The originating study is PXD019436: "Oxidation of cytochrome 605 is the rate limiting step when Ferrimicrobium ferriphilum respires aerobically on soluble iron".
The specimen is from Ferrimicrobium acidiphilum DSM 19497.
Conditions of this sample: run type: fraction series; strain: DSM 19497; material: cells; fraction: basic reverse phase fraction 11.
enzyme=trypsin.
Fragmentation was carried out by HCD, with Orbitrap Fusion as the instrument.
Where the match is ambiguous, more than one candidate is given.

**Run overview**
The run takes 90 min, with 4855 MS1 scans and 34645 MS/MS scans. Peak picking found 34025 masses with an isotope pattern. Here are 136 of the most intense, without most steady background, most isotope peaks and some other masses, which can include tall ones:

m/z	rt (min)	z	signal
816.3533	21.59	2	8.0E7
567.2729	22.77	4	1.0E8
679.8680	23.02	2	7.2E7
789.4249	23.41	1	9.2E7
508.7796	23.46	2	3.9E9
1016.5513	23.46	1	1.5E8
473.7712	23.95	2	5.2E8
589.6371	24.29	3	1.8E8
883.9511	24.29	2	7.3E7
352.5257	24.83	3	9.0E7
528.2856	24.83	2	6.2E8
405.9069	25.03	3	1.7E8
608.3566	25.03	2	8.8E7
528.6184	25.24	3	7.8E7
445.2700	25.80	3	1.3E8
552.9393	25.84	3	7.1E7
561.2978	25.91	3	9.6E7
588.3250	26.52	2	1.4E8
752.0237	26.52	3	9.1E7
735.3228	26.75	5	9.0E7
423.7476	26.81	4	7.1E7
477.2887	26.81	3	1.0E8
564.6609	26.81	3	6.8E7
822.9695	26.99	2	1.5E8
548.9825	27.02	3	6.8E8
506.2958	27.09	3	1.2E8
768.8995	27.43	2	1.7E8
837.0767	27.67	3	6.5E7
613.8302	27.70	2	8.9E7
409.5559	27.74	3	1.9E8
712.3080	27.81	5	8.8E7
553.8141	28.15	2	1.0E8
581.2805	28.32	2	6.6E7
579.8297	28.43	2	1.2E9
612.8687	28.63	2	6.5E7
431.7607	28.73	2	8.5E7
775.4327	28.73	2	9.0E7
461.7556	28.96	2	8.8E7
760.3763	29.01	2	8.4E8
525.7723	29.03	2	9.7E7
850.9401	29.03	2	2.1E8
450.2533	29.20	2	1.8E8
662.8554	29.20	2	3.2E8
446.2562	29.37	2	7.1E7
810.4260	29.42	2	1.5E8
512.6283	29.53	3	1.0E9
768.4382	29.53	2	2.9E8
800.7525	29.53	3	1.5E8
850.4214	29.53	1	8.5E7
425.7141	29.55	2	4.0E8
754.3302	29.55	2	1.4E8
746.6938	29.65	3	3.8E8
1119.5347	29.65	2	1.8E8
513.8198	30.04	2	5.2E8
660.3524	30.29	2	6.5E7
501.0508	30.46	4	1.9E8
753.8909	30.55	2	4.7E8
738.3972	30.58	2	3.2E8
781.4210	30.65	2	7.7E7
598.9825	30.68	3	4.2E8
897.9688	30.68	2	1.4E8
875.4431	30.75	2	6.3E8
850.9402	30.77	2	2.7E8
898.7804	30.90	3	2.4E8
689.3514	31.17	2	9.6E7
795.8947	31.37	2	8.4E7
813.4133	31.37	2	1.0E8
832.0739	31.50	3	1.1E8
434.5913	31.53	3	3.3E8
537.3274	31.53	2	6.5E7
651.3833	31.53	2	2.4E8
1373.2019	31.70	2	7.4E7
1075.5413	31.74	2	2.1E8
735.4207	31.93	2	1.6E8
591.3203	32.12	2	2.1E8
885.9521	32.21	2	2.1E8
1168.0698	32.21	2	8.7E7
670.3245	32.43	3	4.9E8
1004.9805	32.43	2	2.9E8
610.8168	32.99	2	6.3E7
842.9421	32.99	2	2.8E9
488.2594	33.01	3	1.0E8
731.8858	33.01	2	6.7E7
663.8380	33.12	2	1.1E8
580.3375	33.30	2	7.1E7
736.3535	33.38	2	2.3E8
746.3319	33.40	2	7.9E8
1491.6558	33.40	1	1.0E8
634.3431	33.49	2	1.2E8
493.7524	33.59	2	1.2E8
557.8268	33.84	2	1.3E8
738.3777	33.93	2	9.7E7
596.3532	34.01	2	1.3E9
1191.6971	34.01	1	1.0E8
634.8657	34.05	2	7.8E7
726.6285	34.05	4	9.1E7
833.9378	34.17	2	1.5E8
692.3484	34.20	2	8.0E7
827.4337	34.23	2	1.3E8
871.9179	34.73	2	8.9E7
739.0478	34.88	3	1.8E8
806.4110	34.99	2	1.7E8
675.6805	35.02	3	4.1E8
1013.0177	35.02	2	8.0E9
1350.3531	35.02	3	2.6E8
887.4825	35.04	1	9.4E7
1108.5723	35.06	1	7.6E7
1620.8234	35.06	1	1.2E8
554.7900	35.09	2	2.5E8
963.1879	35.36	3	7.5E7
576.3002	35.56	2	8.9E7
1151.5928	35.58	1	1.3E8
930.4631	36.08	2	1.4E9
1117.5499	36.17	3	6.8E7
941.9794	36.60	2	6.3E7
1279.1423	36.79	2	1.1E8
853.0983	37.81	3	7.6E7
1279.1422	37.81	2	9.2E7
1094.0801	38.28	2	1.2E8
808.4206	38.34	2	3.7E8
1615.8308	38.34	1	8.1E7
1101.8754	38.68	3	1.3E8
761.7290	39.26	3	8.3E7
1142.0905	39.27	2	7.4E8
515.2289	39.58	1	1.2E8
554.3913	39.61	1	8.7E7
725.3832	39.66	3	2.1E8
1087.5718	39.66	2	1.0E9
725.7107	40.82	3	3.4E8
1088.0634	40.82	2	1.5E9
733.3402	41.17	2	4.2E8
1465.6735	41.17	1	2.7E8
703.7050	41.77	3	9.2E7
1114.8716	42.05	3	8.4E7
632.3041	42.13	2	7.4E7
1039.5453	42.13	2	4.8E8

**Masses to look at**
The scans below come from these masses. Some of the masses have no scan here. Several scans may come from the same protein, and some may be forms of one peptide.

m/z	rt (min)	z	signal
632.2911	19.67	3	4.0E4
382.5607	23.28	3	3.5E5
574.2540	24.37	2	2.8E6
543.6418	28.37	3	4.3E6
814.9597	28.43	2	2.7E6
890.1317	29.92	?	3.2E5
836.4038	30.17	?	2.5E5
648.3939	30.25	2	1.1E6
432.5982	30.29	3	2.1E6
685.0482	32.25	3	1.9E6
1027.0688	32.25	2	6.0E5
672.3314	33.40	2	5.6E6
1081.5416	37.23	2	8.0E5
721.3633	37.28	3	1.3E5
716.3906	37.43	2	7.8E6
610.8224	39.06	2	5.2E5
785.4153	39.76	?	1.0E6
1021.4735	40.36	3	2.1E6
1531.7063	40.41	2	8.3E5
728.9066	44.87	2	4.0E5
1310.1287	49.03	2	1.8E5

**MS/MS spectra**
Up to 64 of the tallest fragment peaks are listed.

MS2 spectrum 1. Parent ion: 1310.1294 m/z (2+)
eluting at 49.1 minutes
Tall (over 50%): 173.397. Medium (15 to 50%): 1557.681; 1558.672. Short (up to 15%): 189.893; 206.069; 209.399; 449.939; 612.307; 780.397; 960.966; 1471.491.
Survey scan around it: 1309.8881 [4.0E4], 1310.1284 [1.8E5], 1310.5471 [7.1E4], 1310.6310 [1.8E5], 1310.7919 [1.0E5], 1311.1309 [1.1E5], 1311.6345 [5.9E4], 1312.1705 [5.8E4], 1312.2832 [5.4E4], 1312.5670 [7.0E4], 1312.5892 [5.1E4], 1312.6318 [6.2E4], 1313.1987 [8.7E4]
Putative peptide: SITSLQAVYVPADDYTDPAPFTTF, 0.60
Assignments:
1558.67  y14 isotope
1557.68  y14
612.31  y5
780.40  y7

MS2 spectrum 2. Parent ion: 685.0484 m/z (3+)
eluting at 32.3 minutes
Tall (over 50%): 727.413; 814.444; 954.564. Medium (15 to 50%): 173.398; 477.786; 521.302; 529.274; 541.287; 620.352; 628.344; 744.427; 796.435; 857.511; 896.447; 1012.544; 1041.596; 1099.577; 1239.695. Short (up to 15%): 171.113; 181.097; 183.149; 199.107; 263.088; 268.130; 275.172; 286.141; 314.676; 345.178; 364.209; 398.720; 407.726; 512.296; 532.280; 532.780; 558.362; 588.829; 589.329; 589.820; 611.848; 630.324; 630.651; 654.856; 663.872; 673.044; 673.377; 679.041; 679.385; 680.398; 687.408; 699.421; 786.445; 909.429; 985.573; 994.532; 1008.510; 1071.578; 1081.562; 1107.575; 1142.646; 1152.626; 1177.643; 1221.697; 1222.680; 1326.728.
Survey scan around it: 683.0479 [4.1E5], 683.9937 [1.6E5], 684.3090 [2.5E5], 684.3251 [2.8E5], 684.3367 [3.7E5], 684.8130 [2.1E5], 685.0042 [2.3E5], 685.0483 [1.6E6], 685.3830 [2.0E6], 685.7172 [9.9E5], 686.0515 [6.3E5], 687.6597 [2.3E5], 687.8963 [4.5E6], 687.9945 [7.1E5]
Putative peptide: RSGVEVVSPTSPLGQ(deam)ALVGAK, 0.98
Assignments:
814.44  b8
954.56  y10
727.41  b7
744.43  y8
628.34  b6
477.79  y10++
1099.58  b11
620.35  y13++
1041.60  y11
1239.70  y13
1012.54  b10
796.44  b8-H2O
529.27  b5
857.51  y9
521.30  y11++
541.29  b11-H2O++
268.13  internal GVE-H2O
407.73  b8++
1142.65  y12
663.87  y14++
1326.73  y14
558.36  y6
275.17  y3
1081.56  b11-H2O
786.45  a8
699.42  a7
679.04  precursor-H2O+++
364.21  b7++
994.53  b10-H2O
512.30  y11-H2O++
286.14  internal GVE
171.11  internal LG
181.10  internal PT-H2O
199.11  internal PT
1222.68  y13-NH3
1071.58  a11
1221.70  y13-H2O
687.41  y7
314.68  b6++
398.72  b8-H2O++

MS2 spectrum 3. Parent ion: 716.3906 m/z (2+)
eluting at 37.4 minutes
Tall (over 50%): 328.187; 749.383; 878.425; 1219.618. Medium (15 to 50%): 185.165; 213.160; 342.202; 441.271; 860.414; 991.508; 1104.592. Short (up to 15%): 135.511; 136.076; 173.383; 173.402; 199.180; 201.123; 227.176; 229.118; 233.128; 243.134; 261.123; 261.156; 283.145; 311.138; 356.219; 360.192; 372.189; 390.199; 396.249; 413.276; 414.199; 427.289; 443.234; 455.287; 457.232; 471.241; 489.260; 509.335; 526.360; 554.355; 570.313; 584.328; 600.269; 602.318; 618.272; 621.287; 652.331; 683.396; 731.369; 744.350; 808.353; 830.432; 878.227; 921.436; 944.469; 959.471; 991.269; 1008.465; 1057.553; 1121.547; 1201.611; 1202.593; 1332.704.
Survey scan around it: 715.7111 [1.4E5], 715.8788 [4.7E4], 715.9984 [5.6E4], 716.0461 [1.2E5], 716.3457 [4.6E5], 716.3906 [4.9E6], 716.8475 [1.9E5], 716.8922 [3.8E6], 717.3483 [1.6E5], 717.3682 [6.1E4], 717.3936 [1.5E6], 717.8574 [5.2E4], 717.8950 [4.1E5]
Putative peptide: VIDLLEPYVQ(deam)GGK, 0.99
Assignments:
749.38  y7
1219.62  y11
328.19  b3
878.43  y8
991.51  y9
185.17  a2
860.41  y8-H2O
441.27  b4
213.16  b2
342.20  internal IDL
1104.59  y10
390.20  y4
413.28  a4
229.12  internal ID
471.24  internal DLLE
261.16  y3
201.12  internal ID-CO
652.33  y6
455.29  internal IDLL
554.36  b5
360.19  internal PYV
372.19  y4-H2O
1201.61  y11-H2O
243.13  internal LE
1332.70  y12
526.36  a5
261.12  internal PY
136.08  immonium Y
227.18  internal LL
683.40  b6
1202.59  y11-NH3
199.18  internal LL-CO
233.13  internal PY-CO
356.22  internal LLE

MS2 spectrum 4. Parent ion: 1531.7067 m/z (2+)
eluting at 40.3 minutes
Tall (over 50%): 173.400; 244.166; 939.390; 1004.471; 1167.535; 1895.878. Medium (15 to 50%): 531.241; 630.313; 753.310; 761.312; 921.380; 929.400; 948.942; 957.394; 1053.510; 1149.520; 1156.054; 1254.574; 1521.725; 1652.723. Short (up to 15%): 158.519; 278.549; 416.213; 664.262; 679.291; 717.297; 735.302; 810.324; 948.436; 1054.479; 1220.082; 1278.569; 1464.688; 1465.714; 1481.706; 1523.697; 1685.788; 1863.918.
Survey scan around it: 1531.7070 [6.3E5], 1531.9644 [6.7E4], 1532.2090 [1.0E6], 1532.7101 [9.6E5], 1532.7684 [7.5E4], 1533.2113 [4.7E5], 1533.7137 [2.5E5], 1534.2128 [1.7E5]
Putative peptide: TASSYDGAGFPIPNYGPISYPNYVN(deam)GDPK, 0.90
Assignments:
1895.88  b19
1004.47  y9
1167.54  b12
939.39  b10-H2O
244.17  y2
1521.73  y14
957.39  b10
1254.57  y11
531.24  y5
1149.52  b12-H2O
948.94  y17++ isotope
630.31  y6
929.40  a10
1053.51  y19++
753.31  b8
735.30  b8-H2O
1464.69  y13
810.32  b9
1523.70  b15-H2O
948.44  y17++
416.21  y4
664.26  b7-H2O

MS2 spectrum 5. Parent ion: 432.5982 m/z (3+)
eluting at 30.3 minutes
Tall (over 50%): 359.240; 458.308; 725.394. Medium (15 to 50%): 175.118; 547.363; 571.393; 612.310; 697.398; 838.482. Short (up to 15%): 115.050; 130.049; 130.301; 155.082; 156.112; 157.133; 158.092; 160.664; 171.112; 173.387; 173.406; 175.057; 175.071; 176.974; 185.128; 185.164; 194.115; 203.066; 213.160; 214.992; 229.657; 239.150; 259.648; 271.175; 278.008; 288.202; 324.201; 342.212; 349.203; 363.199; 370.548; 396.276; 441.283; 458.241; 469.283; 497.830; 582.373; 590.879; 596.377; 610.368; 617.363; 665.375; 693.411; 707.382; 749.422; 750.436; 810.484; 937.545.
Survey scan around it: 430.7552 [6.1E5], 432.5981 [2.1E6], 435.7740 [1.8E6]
Putative peptide: DSVRPGLIVALR, 0.99
Assignments:
458.31  y4
725.39  b7
359.24  y3
547.36  y10++
838.48  b8
697.40  a7
571.39  y5
612.31  b6
175.12  y1
810.48  a8
288.20  y2
497.83  y9++
175.07  a2
590.88  y11++
707.38  b7-H2O
185.16  internal IV-CO
229.66  y4++
171.11  internal GL
271.18  y2-NH3
203.07  b2
441.28  y4-NH3
342.21  y3-NH3
363.20  b7++
213.16  internal IV
157.13  internal AL-CO
158.09  y1-NH3
185.13  internal AL
937.55  b9
155.08  internal PG

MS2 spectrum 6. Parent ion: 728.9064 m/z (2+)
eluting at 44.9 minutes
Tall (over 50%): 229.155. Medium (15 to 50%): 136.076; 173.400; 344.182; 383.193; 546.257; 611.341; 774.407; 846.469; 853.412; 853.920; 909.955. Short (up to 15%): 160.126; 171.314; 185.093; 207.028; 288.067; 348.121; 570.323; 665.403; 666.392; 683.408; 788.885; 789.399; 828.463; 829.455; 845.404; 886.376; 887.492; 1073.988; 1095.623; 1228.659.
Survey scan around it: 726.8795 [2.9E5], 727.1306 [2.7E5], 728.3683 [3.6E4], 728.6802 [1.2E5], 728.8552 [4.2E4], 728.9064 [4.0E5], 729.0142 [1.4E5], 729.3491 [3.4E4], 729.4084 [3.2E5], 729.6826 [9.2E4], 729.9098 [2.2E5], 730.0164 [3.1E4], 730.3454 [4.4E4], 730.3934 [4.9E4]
Putative peptide: QIASLGIYPAVDPL, 0.90
Assignments:
229.16  y2
383.19  b4-NH3
136.08  immonium Y
611.34  y6
344.18  y3
846.47  b8
774.41  y7
887.49  y8
665.40  b7-H2O
683.41  b7
829.46  b8-NH3
828.46  b8-H2O
570.32  b6
1228.66  b12
1095.62  b11-H2O

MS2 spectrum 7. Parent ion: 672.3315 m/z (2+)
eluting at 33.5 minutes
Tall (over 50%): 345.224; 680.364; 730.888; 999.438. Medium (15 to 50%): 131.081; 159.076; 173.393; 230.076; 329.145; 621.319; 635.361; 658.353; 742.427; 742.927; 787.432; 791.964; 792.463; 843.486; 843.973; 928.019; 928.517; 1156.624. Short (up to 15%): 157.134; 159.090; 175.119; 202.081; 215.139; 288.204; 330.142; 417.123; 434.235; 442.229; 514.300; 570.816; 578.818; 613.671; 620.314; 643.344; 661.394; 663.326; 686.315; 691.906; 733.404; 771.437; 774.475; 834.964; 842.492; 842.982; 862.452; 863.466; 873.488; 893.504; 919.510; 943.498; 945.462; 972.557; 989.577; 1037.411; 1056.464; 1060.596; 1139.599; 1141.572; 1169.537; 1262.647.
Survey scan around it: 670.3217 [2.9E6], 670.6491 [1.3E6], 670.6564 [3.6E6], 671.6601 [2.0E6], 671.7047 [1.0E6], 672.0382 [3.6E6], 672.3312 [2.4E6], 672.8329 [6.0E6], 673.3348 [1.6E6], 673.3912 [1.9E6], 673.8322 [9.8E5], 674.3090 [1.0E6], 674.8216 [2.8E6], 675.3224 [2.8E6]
Putative peptide: C(pyrocam)IC(cam)LRPTDGLR, 0.60
Assignments:
999.44  b8
345.22  y3
658.35  y6
175.12  y1
686.32  b5
1169.54  b10
663.33  precursor-H2O++
417.12  b3
1056.46  b9
288.20  y2

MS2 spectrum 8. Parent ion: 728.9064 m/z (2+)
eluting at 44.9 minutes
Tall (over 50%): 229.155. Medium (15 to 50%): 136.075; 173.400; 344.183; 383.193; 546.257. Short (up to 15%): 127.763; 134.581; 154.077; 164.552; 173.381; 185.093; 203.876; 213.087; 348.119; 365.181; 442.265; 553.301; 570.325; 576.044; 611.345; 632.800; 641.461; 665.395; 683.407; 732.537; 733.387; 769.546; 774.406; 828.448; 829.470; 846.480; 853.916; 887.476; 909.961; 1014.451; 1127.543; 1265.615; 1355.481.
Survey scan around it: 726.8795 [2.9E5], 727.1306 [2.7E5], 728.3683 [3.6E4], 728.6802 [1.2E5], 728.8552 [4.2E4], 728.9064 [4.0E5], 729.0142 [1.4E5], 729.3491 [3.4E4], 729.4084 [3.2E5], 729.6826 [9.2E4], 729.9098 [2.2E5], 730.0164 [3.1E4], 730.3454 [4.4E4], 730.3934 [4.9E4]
The same precursor as scan 6 and at about the same time. Recurring here: that scan's b6, b7, b8, y2, y3, y6, y7 and y8.
Putative peptide: QIASLGIYPAVDPL, 0.90
Assignments:
229.16  y2
136.08  immonium Y
383.19  b4-NH3
344.18  y3
611.35  y6
774.41  y7
683.41  b7
846.48  b8
570.33  b6
887.48  y8
553.30  b6-NH3
665.40  b7-H2O
213.09  internal DP
828.45  b8-H2O
185.09  internal DP-CO

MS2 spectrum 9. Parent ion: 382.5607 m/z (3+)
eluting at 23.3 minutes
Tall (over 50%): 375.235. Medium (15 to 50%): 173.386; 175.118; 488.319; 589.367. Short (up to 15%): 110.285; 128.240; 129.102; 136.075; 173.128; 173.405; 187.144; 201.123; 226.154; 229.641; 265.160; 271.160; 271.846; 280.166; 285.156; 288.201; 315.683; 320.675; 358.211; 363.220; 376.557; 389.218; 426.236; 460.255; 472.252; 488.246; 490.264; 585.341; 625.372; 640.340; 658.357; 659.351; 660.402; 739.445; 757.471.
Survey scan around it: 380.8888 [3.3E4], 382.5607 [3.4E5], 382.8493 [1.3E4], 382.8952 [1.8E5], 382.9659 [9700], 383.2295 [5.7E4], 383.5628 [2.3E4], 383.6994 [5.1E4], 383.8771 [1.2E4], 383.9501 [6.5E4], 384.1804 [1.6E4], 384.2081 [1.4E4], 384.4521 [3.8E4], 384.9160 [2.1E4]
Putative peptide: PKYPATISIR, 0.99
Assignments:
375.24  y3
488.32  y4
589.37  y5
175.12  y1
658.36  b6
389.22  b3
739.45  y7-H2O
320.68  b6-H2O++
460.26  internal KYPA
288.20  y2
226.15  b2
376.56  precursor-H2O+++
173.13  internal IS-CO
136.08  immonium Y
640.34  b6-H2O
201.12  internal IS
660.40  y6
358.21  y3-NH3

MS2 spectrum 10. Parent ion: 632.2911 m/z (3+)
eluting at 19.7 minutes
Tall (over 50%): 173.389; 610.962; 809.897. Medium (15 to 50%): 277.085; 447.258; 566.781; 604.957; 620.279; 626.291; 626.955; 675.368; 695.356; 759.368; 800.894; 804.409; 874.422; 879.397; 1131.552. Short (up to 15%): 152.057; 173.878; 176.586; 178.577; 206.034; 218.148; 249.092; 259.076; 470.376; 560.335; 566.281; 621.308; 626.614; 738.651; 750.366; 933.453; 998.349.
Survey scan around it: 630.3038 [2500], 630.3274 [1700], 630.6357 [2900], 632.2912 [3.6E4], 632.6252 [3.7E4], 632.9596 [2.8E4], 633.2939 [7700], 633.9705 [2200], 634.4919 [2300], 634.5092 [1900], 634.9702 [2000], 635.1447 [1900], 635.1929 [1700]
Putative peptide: M(ox)ETEEKPTEEN(deam)LTQAK, 0.98
Assignments:
610.96  precursor-CH4SO+++
809.90  y14++
1131.55  y10
626.29  precursor-H2O+++
277.09  b2
759.37  y13++
800.89  y14-H2O++
874.42  y15++
447.26  y4
804.41  y7
566.78  y10++ isotope
675.37  y6
750.37  y13-H2O++
933.45  y8
259.08  b2-H2O
566.28  y10++
249.09  a2
560.34  y5
626.61  precursor-NH3+++
218.15  y2

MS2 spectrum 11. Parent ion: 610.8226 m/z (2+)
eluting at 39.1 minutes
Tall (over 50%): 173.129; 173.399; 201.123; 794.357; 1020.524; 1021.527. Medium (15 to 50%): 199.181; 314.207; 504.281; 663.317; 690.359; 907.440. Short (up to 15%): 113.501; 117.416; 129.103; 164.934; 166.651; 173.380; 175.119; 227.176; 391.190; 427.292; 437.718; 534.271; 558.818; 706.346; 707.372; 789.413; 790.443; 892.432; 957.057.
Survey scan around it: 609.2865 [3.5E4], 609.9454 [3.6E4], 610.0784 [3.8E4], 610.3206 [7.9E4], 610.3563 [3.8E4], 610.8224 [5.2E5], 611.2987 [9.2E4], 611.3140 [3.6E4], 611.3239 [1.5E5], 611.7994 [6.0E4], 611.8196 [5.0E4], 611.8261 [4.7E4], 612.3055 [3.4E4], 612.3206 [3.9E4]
Putative peptide: TVLIMEMIN(deam)R, 0.90
Assignments:
794.36  y6
1021.53  y8 isotope
1020.52  y8
173.13  a2
201.12  b2
907.44  y7
314.21  b3
663.32  y5
199.18  internal LI-CO
534.27  y4
227.18  internal LI
175.12  y1
427.29  b4

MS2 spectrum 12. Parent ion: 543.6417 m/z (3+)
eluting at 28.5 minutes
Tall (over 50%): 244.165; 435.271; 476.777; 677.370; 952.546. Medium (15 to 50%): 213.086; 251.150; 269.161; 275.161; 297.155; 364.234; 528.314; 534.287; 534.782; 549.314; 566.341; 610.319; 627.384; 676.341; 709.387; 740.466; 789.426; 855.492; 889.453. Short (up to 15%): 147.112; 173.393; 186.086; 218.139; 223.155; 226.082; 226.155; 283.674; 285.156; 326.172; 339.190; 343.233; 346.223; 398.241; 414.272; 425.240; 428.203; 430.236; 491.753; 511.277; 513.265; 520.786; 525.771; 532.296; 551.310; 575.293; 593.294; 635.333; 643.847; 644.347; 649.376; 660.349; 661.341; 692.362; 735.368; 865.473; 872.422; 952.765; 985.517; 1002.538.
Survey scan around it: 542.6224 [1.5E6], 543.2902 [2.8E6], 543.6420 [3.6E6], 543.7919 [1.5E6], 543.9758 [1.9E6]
Putative peptide: HLLANQPDLVNAVPK, 0.99
Assignments:
952.55  y9
677.37  b6
244.17  y2
476.78  y9++
435.27  b4
549.31  b5
364.23  b3
627.38  y6
740.47  y7
528.31  y5
251.15  b2
855.49  y8
275.16  b5++
889.45  b8
213.09  internal PD
610.32  internal PDLVNA
660.35  b6-NH3
346.22  b3-H2O
147.11  y1
1002.54  b9
872.42  b8-NH3
326.17  internal PDL
985.52  b9-NH3
223.16  a2
339.19  b6++
644.35  b12++ isotope
425.24  internal PDLV
226.16  y2-H2O
285.16  internal VNA
218.14  b4++
643.85  b12++
398.24  internal LVNA
343.23  y3
414.27  y4
186.09  internal AN
551.31  b10++
635.33  b12-NH3++
649.38  a6

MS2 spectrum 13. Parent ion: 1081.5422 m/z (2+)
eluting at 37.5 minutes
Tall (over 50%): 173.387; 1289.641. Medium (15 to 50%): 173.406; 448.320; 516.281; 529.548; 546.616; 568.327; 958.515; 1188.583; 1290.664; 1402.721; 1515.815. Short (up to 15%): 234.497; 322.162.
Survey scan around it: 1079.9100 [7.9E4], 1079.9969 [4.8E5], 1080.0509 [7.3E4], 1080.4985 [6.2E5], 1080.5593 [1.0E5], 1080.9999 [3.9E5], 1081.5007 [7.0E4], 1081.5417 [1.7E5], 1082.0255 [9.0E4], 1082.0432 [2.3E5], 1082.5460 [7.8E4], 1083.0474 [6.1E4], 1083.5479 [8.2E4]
Putative peptide: NSPYGQILTTQ(deam)SGYTLYVR, 0.85
Assignments:
1289.64  y11
1402.72  y12
1515.82  y13
1188.58  y10
958.52  y8

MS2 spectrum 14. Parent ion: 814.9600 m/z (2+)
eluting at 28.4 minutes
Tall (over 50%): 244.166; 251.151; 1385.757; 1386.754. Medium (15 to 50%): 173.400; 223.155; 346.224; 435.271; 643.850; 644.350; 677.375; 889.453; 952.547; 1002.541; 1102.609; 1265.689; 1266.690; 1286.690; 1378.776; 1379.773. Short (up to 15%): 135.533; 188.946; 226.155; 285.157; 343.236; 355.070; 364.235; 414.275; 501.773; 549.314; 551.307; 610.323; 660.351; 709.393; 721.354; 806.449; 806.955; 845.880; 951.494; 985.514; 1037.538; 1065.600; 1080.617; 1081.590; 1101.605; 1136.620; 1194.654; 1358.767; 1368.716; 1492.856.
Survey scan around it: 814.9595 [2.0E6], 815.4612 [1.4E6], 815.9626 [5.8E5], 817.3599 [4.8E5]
Same neutral mass as scan 12, in a different charge state and at about the same time. Recurring here: scan 12's b8, b9, b10++, b12++, y2, y3, y4 and y9.
Putative peptide: HLLANQPDLVNAVPK, 0.99
Assignments:
244.17  y2
1386.75  b13 isotope
251.15  b2
1385.76  b13
1379.77  y13 isotope
1378.78  y13
952.55  y9
677.38  b6
644.35  b12++ isotope
643.85  b12++
223.16  a2
1286.69  b12
1266.69  y12 isotope
1002.54  b9
1102.61  b10 isotope
1265.69  y12
346.22  b3-H2O
435.27  b4
889.45  b8
1101.61  b10
364.24  b3
501.77  b9++
549.31  b5
226.16  y2-H2O
551.31  b10++
1194.65  y11
660.35  b6-NH3
610.32  internal PDLVNA
1080.62  y10
343.24  y3
414.28  y4
985.51  b9-NH3
806.45  precursor-NH3++
285.16  internal VNA

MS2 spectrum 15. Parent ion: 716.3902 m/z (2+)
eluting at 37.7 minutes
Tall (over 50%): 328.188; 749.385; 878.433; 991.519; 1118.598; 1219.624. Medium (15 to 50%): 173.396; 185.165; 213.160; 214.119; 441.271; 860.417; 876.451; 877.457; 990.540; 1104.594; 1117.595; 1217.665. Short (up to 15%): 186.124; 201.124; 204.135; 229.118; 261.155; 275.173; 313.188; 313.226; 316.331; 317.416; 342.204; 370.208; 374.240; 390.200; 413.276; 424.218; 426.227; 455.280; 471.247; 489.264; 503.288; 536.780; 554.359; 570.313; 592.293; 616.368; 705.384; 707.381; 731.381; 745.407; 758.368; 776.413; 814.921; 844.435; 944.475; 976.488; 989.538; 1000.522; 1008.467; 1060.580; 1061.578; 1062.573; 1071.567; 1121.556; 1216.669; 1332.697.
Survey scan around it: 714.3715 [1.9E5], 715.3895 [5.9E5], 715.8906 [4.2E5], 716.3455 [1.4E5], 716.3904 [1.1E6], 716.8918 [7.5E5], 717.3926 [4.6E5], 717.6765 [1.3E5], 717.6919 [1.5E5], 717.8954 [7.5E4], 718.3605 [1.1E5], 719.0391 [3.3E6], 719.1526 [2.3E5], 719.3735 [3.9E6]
The same precursor as scan 3 and at about the same time. The peaks in common include scan 3's y3, y4, y7, y8, y9, y10, y11 and y12.
Putative peptide: VIDLLEPYVQ(deam)GGK, 0.99
Assignments:
749.39  y7
1219.62  y11
878.43  y8
991.52  y9
328.19  b3
185.17  a2
441.27  b4
1104.59  y10
213.16  b2
860.42  y8-H2O
413.28  a4
342.20  internal IDL
707.38  precursor-H2O++
390.20  y4
1332.70  y12
471.25  internal DLLE
186.12  y2-H2O
554.36  b5
229.12  internal ID
261.16  y3
489.26  y5
204.14  y2
201.12  internal ID-CO

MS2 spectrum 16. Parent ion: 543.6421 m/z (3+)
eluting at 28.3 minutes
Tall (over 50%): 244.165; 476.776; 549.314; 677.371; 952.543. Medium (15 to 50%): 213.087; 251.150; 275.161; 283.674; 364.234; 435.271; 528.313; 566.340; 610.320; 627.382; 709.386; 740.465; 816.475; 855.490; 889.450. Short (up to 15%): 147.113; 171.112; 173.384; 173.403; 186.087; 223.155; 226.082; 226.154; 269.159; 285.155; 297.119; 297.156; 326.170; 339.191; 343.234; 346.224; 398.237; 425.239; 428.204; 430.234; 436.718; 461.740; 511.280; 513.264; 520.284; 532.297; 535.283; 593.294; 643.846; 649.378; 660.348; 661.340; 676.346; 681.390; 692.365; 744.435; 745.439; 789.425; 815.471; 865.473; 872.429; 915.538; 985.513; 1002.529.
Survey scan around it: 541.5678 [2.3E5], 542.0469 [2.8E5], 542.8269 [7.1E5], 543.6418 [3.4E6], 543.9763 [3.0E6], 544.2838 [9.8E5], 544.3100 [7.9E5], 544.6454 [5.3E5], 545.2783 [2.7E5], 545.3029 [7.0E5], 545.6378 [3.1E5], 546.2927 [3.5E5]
Same neutral mass as scan 14, at another charge and at about the same time. Shared peaks include that scan's b5, b6, b8, b9, b12++, y2, y3 and y9.
Putative peptide: HLLANQPDLVNAVPK, 0.99
Assignments:
952.54  y9
244.17  y2
677.37  b6
476.78  y9++
549.31  b5
435.27  b4
627.38  y6
364.23  b3
528.31  y5
251.15  b2
275.16  b5++
855.49  y8
740.47  y7
889.45  b8
213.09  internal PD
610.32  internal PDLVNA
660.35  b6-NH3
872.43  b8-NH3
346.22  b3-H2O
643.85  b12++
326.17  internal PDL
285.16  internal VNA
985.51  b9-NH3
186.09  internal AN
226.15  y2-H2O
343.23  y3
339.19  b6++
1002.53  b9
649.38  a6
171.11  internal AV
223.16  a2
398.24  internal LVNA
147.11  y1
425.24  internal PDLV
436.72  b8-NH3++

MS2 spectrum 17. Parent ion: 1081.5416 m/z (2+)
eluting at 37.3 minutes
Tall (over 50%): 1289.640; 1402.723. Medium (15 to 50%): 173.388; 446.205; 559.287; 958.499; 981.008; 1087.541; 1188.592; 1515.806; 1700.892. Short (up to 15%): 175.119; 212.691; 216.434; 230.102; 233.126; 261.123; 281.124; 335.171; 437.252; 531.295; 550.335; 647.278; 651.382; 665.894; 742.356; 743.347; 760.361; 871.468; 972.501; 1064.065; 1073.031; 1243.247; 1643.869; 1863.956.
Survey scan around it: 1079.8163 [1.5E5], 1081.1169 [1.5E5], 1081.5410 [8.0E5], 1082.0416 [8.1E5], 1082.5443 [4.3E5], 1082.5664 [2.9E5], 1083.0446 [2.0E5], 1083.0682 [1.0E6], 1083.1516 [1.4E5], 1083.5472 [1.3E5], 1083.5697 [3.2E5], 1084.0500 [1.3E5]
The same precursor as scan 13 and at about the same time. The peaks in common include that scan's y8, y10, y11, y12 and y13.
Putative peptide: NSPYGQILTTQ(deam)SGYTLYVR, 0.99
Assignments:
1402.72  y12
1289.64  y11
1188.59  y10
1515.81  y13
981.01  y17++
1700.89  y15
446.21  internal PYGQ
958.50  y8
1087.54  y9
559.29  internal PYGQI
1643.87  y14
871.47  y7
760.36  b7
651.38  y5
742.36  b7-H2O
1073.03  precursor-NH3++
1863.96  y16
437.25  y3
647.28  b6
261.12  internal PY
175.12  y1
233.13  internal PY-CO
281.12  b3-H2O
550.34  y4

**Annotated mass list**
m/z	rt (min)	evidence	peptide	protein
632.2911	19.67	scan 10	M(ox)ETEEKPTEEN(deam)LTQAK	atpD1
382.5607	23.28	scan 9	PKYPATISIR	Lipoprotein (A0A0D8FY41)
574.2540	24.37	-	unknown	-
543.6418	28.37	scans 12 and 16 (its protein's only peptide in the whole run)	HLLANQPDLVNAVPK	ftsX (rests on one peptide)
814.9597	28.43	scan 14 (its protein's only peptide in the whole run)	HLLANQPDLVNAVPK	ftsX (rests on one peptide)
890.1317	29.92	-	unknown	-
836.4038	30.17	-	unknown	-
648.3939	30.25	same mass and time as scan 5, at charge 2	DSVRPGLIVALR	greA
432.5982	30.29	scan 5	DSVRPGLIVALR	greA
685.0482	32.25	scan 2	RSGVEVVSPTSPLGQ(deam)ALVGAK	greA
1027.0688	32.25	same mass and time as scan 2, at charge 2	RSGVEVVSPTSPLGQ(deam)ALVGAK	greA
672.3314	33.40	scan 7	C(pyrocam)IC(cam)LRPTDGLR (uncertain)	atpD1, if the peptide is right
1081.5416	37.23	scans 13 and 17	NSPYGQILTTQ(deam)SGYTLYVR	Lipoprotein (A0A0D8FY41)
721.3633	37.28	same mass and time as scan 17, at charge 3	NSPYGQILTTQ(deam)SGYTLYVR	Lipoprotein (A0A0D8FY41)
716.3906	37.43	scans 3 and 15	VIDLLEPYVQ(deam)GGK	atpD1
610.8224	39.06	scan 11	TVLIMEMIN(deam)R	atpD1
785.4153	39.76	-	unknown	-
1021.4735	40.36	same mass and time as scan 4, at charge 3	TASSYDGAGFPIPNYGPISYPNYVN(deam)GDPK	Lipoprotein (A0A0D8FY41)
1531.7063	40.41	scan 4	TASSYDGAGFPIPNYGPISYPNYVN(deam)GDPK	Lipoprotein (A0A0D8FY41)
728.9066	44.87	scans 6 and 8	QIASLGIYPAVDPL	atpD1
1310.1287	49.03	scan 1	SITSLQAVYVPADDYTDPAPFTTF (uncertain)	atpD1, if the peptide is right

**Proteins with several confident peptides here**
- Scans 2 and 5: 2 peptides of Transcription elongation factor GreA (greA, A0A0D8FW35). These scans cover residues 86-97 and 116-136 of its 160 residues.
- Scans 3, 6, 8, 10, 11 and 15: 4 peptides of ATP synthase subunit beta (atpD1, A0A0D8FYN2). These scans cover residues 1-16, 152-164, 176-185 and 345-358 of its 482 residues. Scans 1 and 7 may belong here too.
- Scans 4, 9, 13 and 17: 3 peptides of Lipoprotein (FEAC_11300, A0A0D8FY41). These scans cover residues 63-118 of its 218 residues.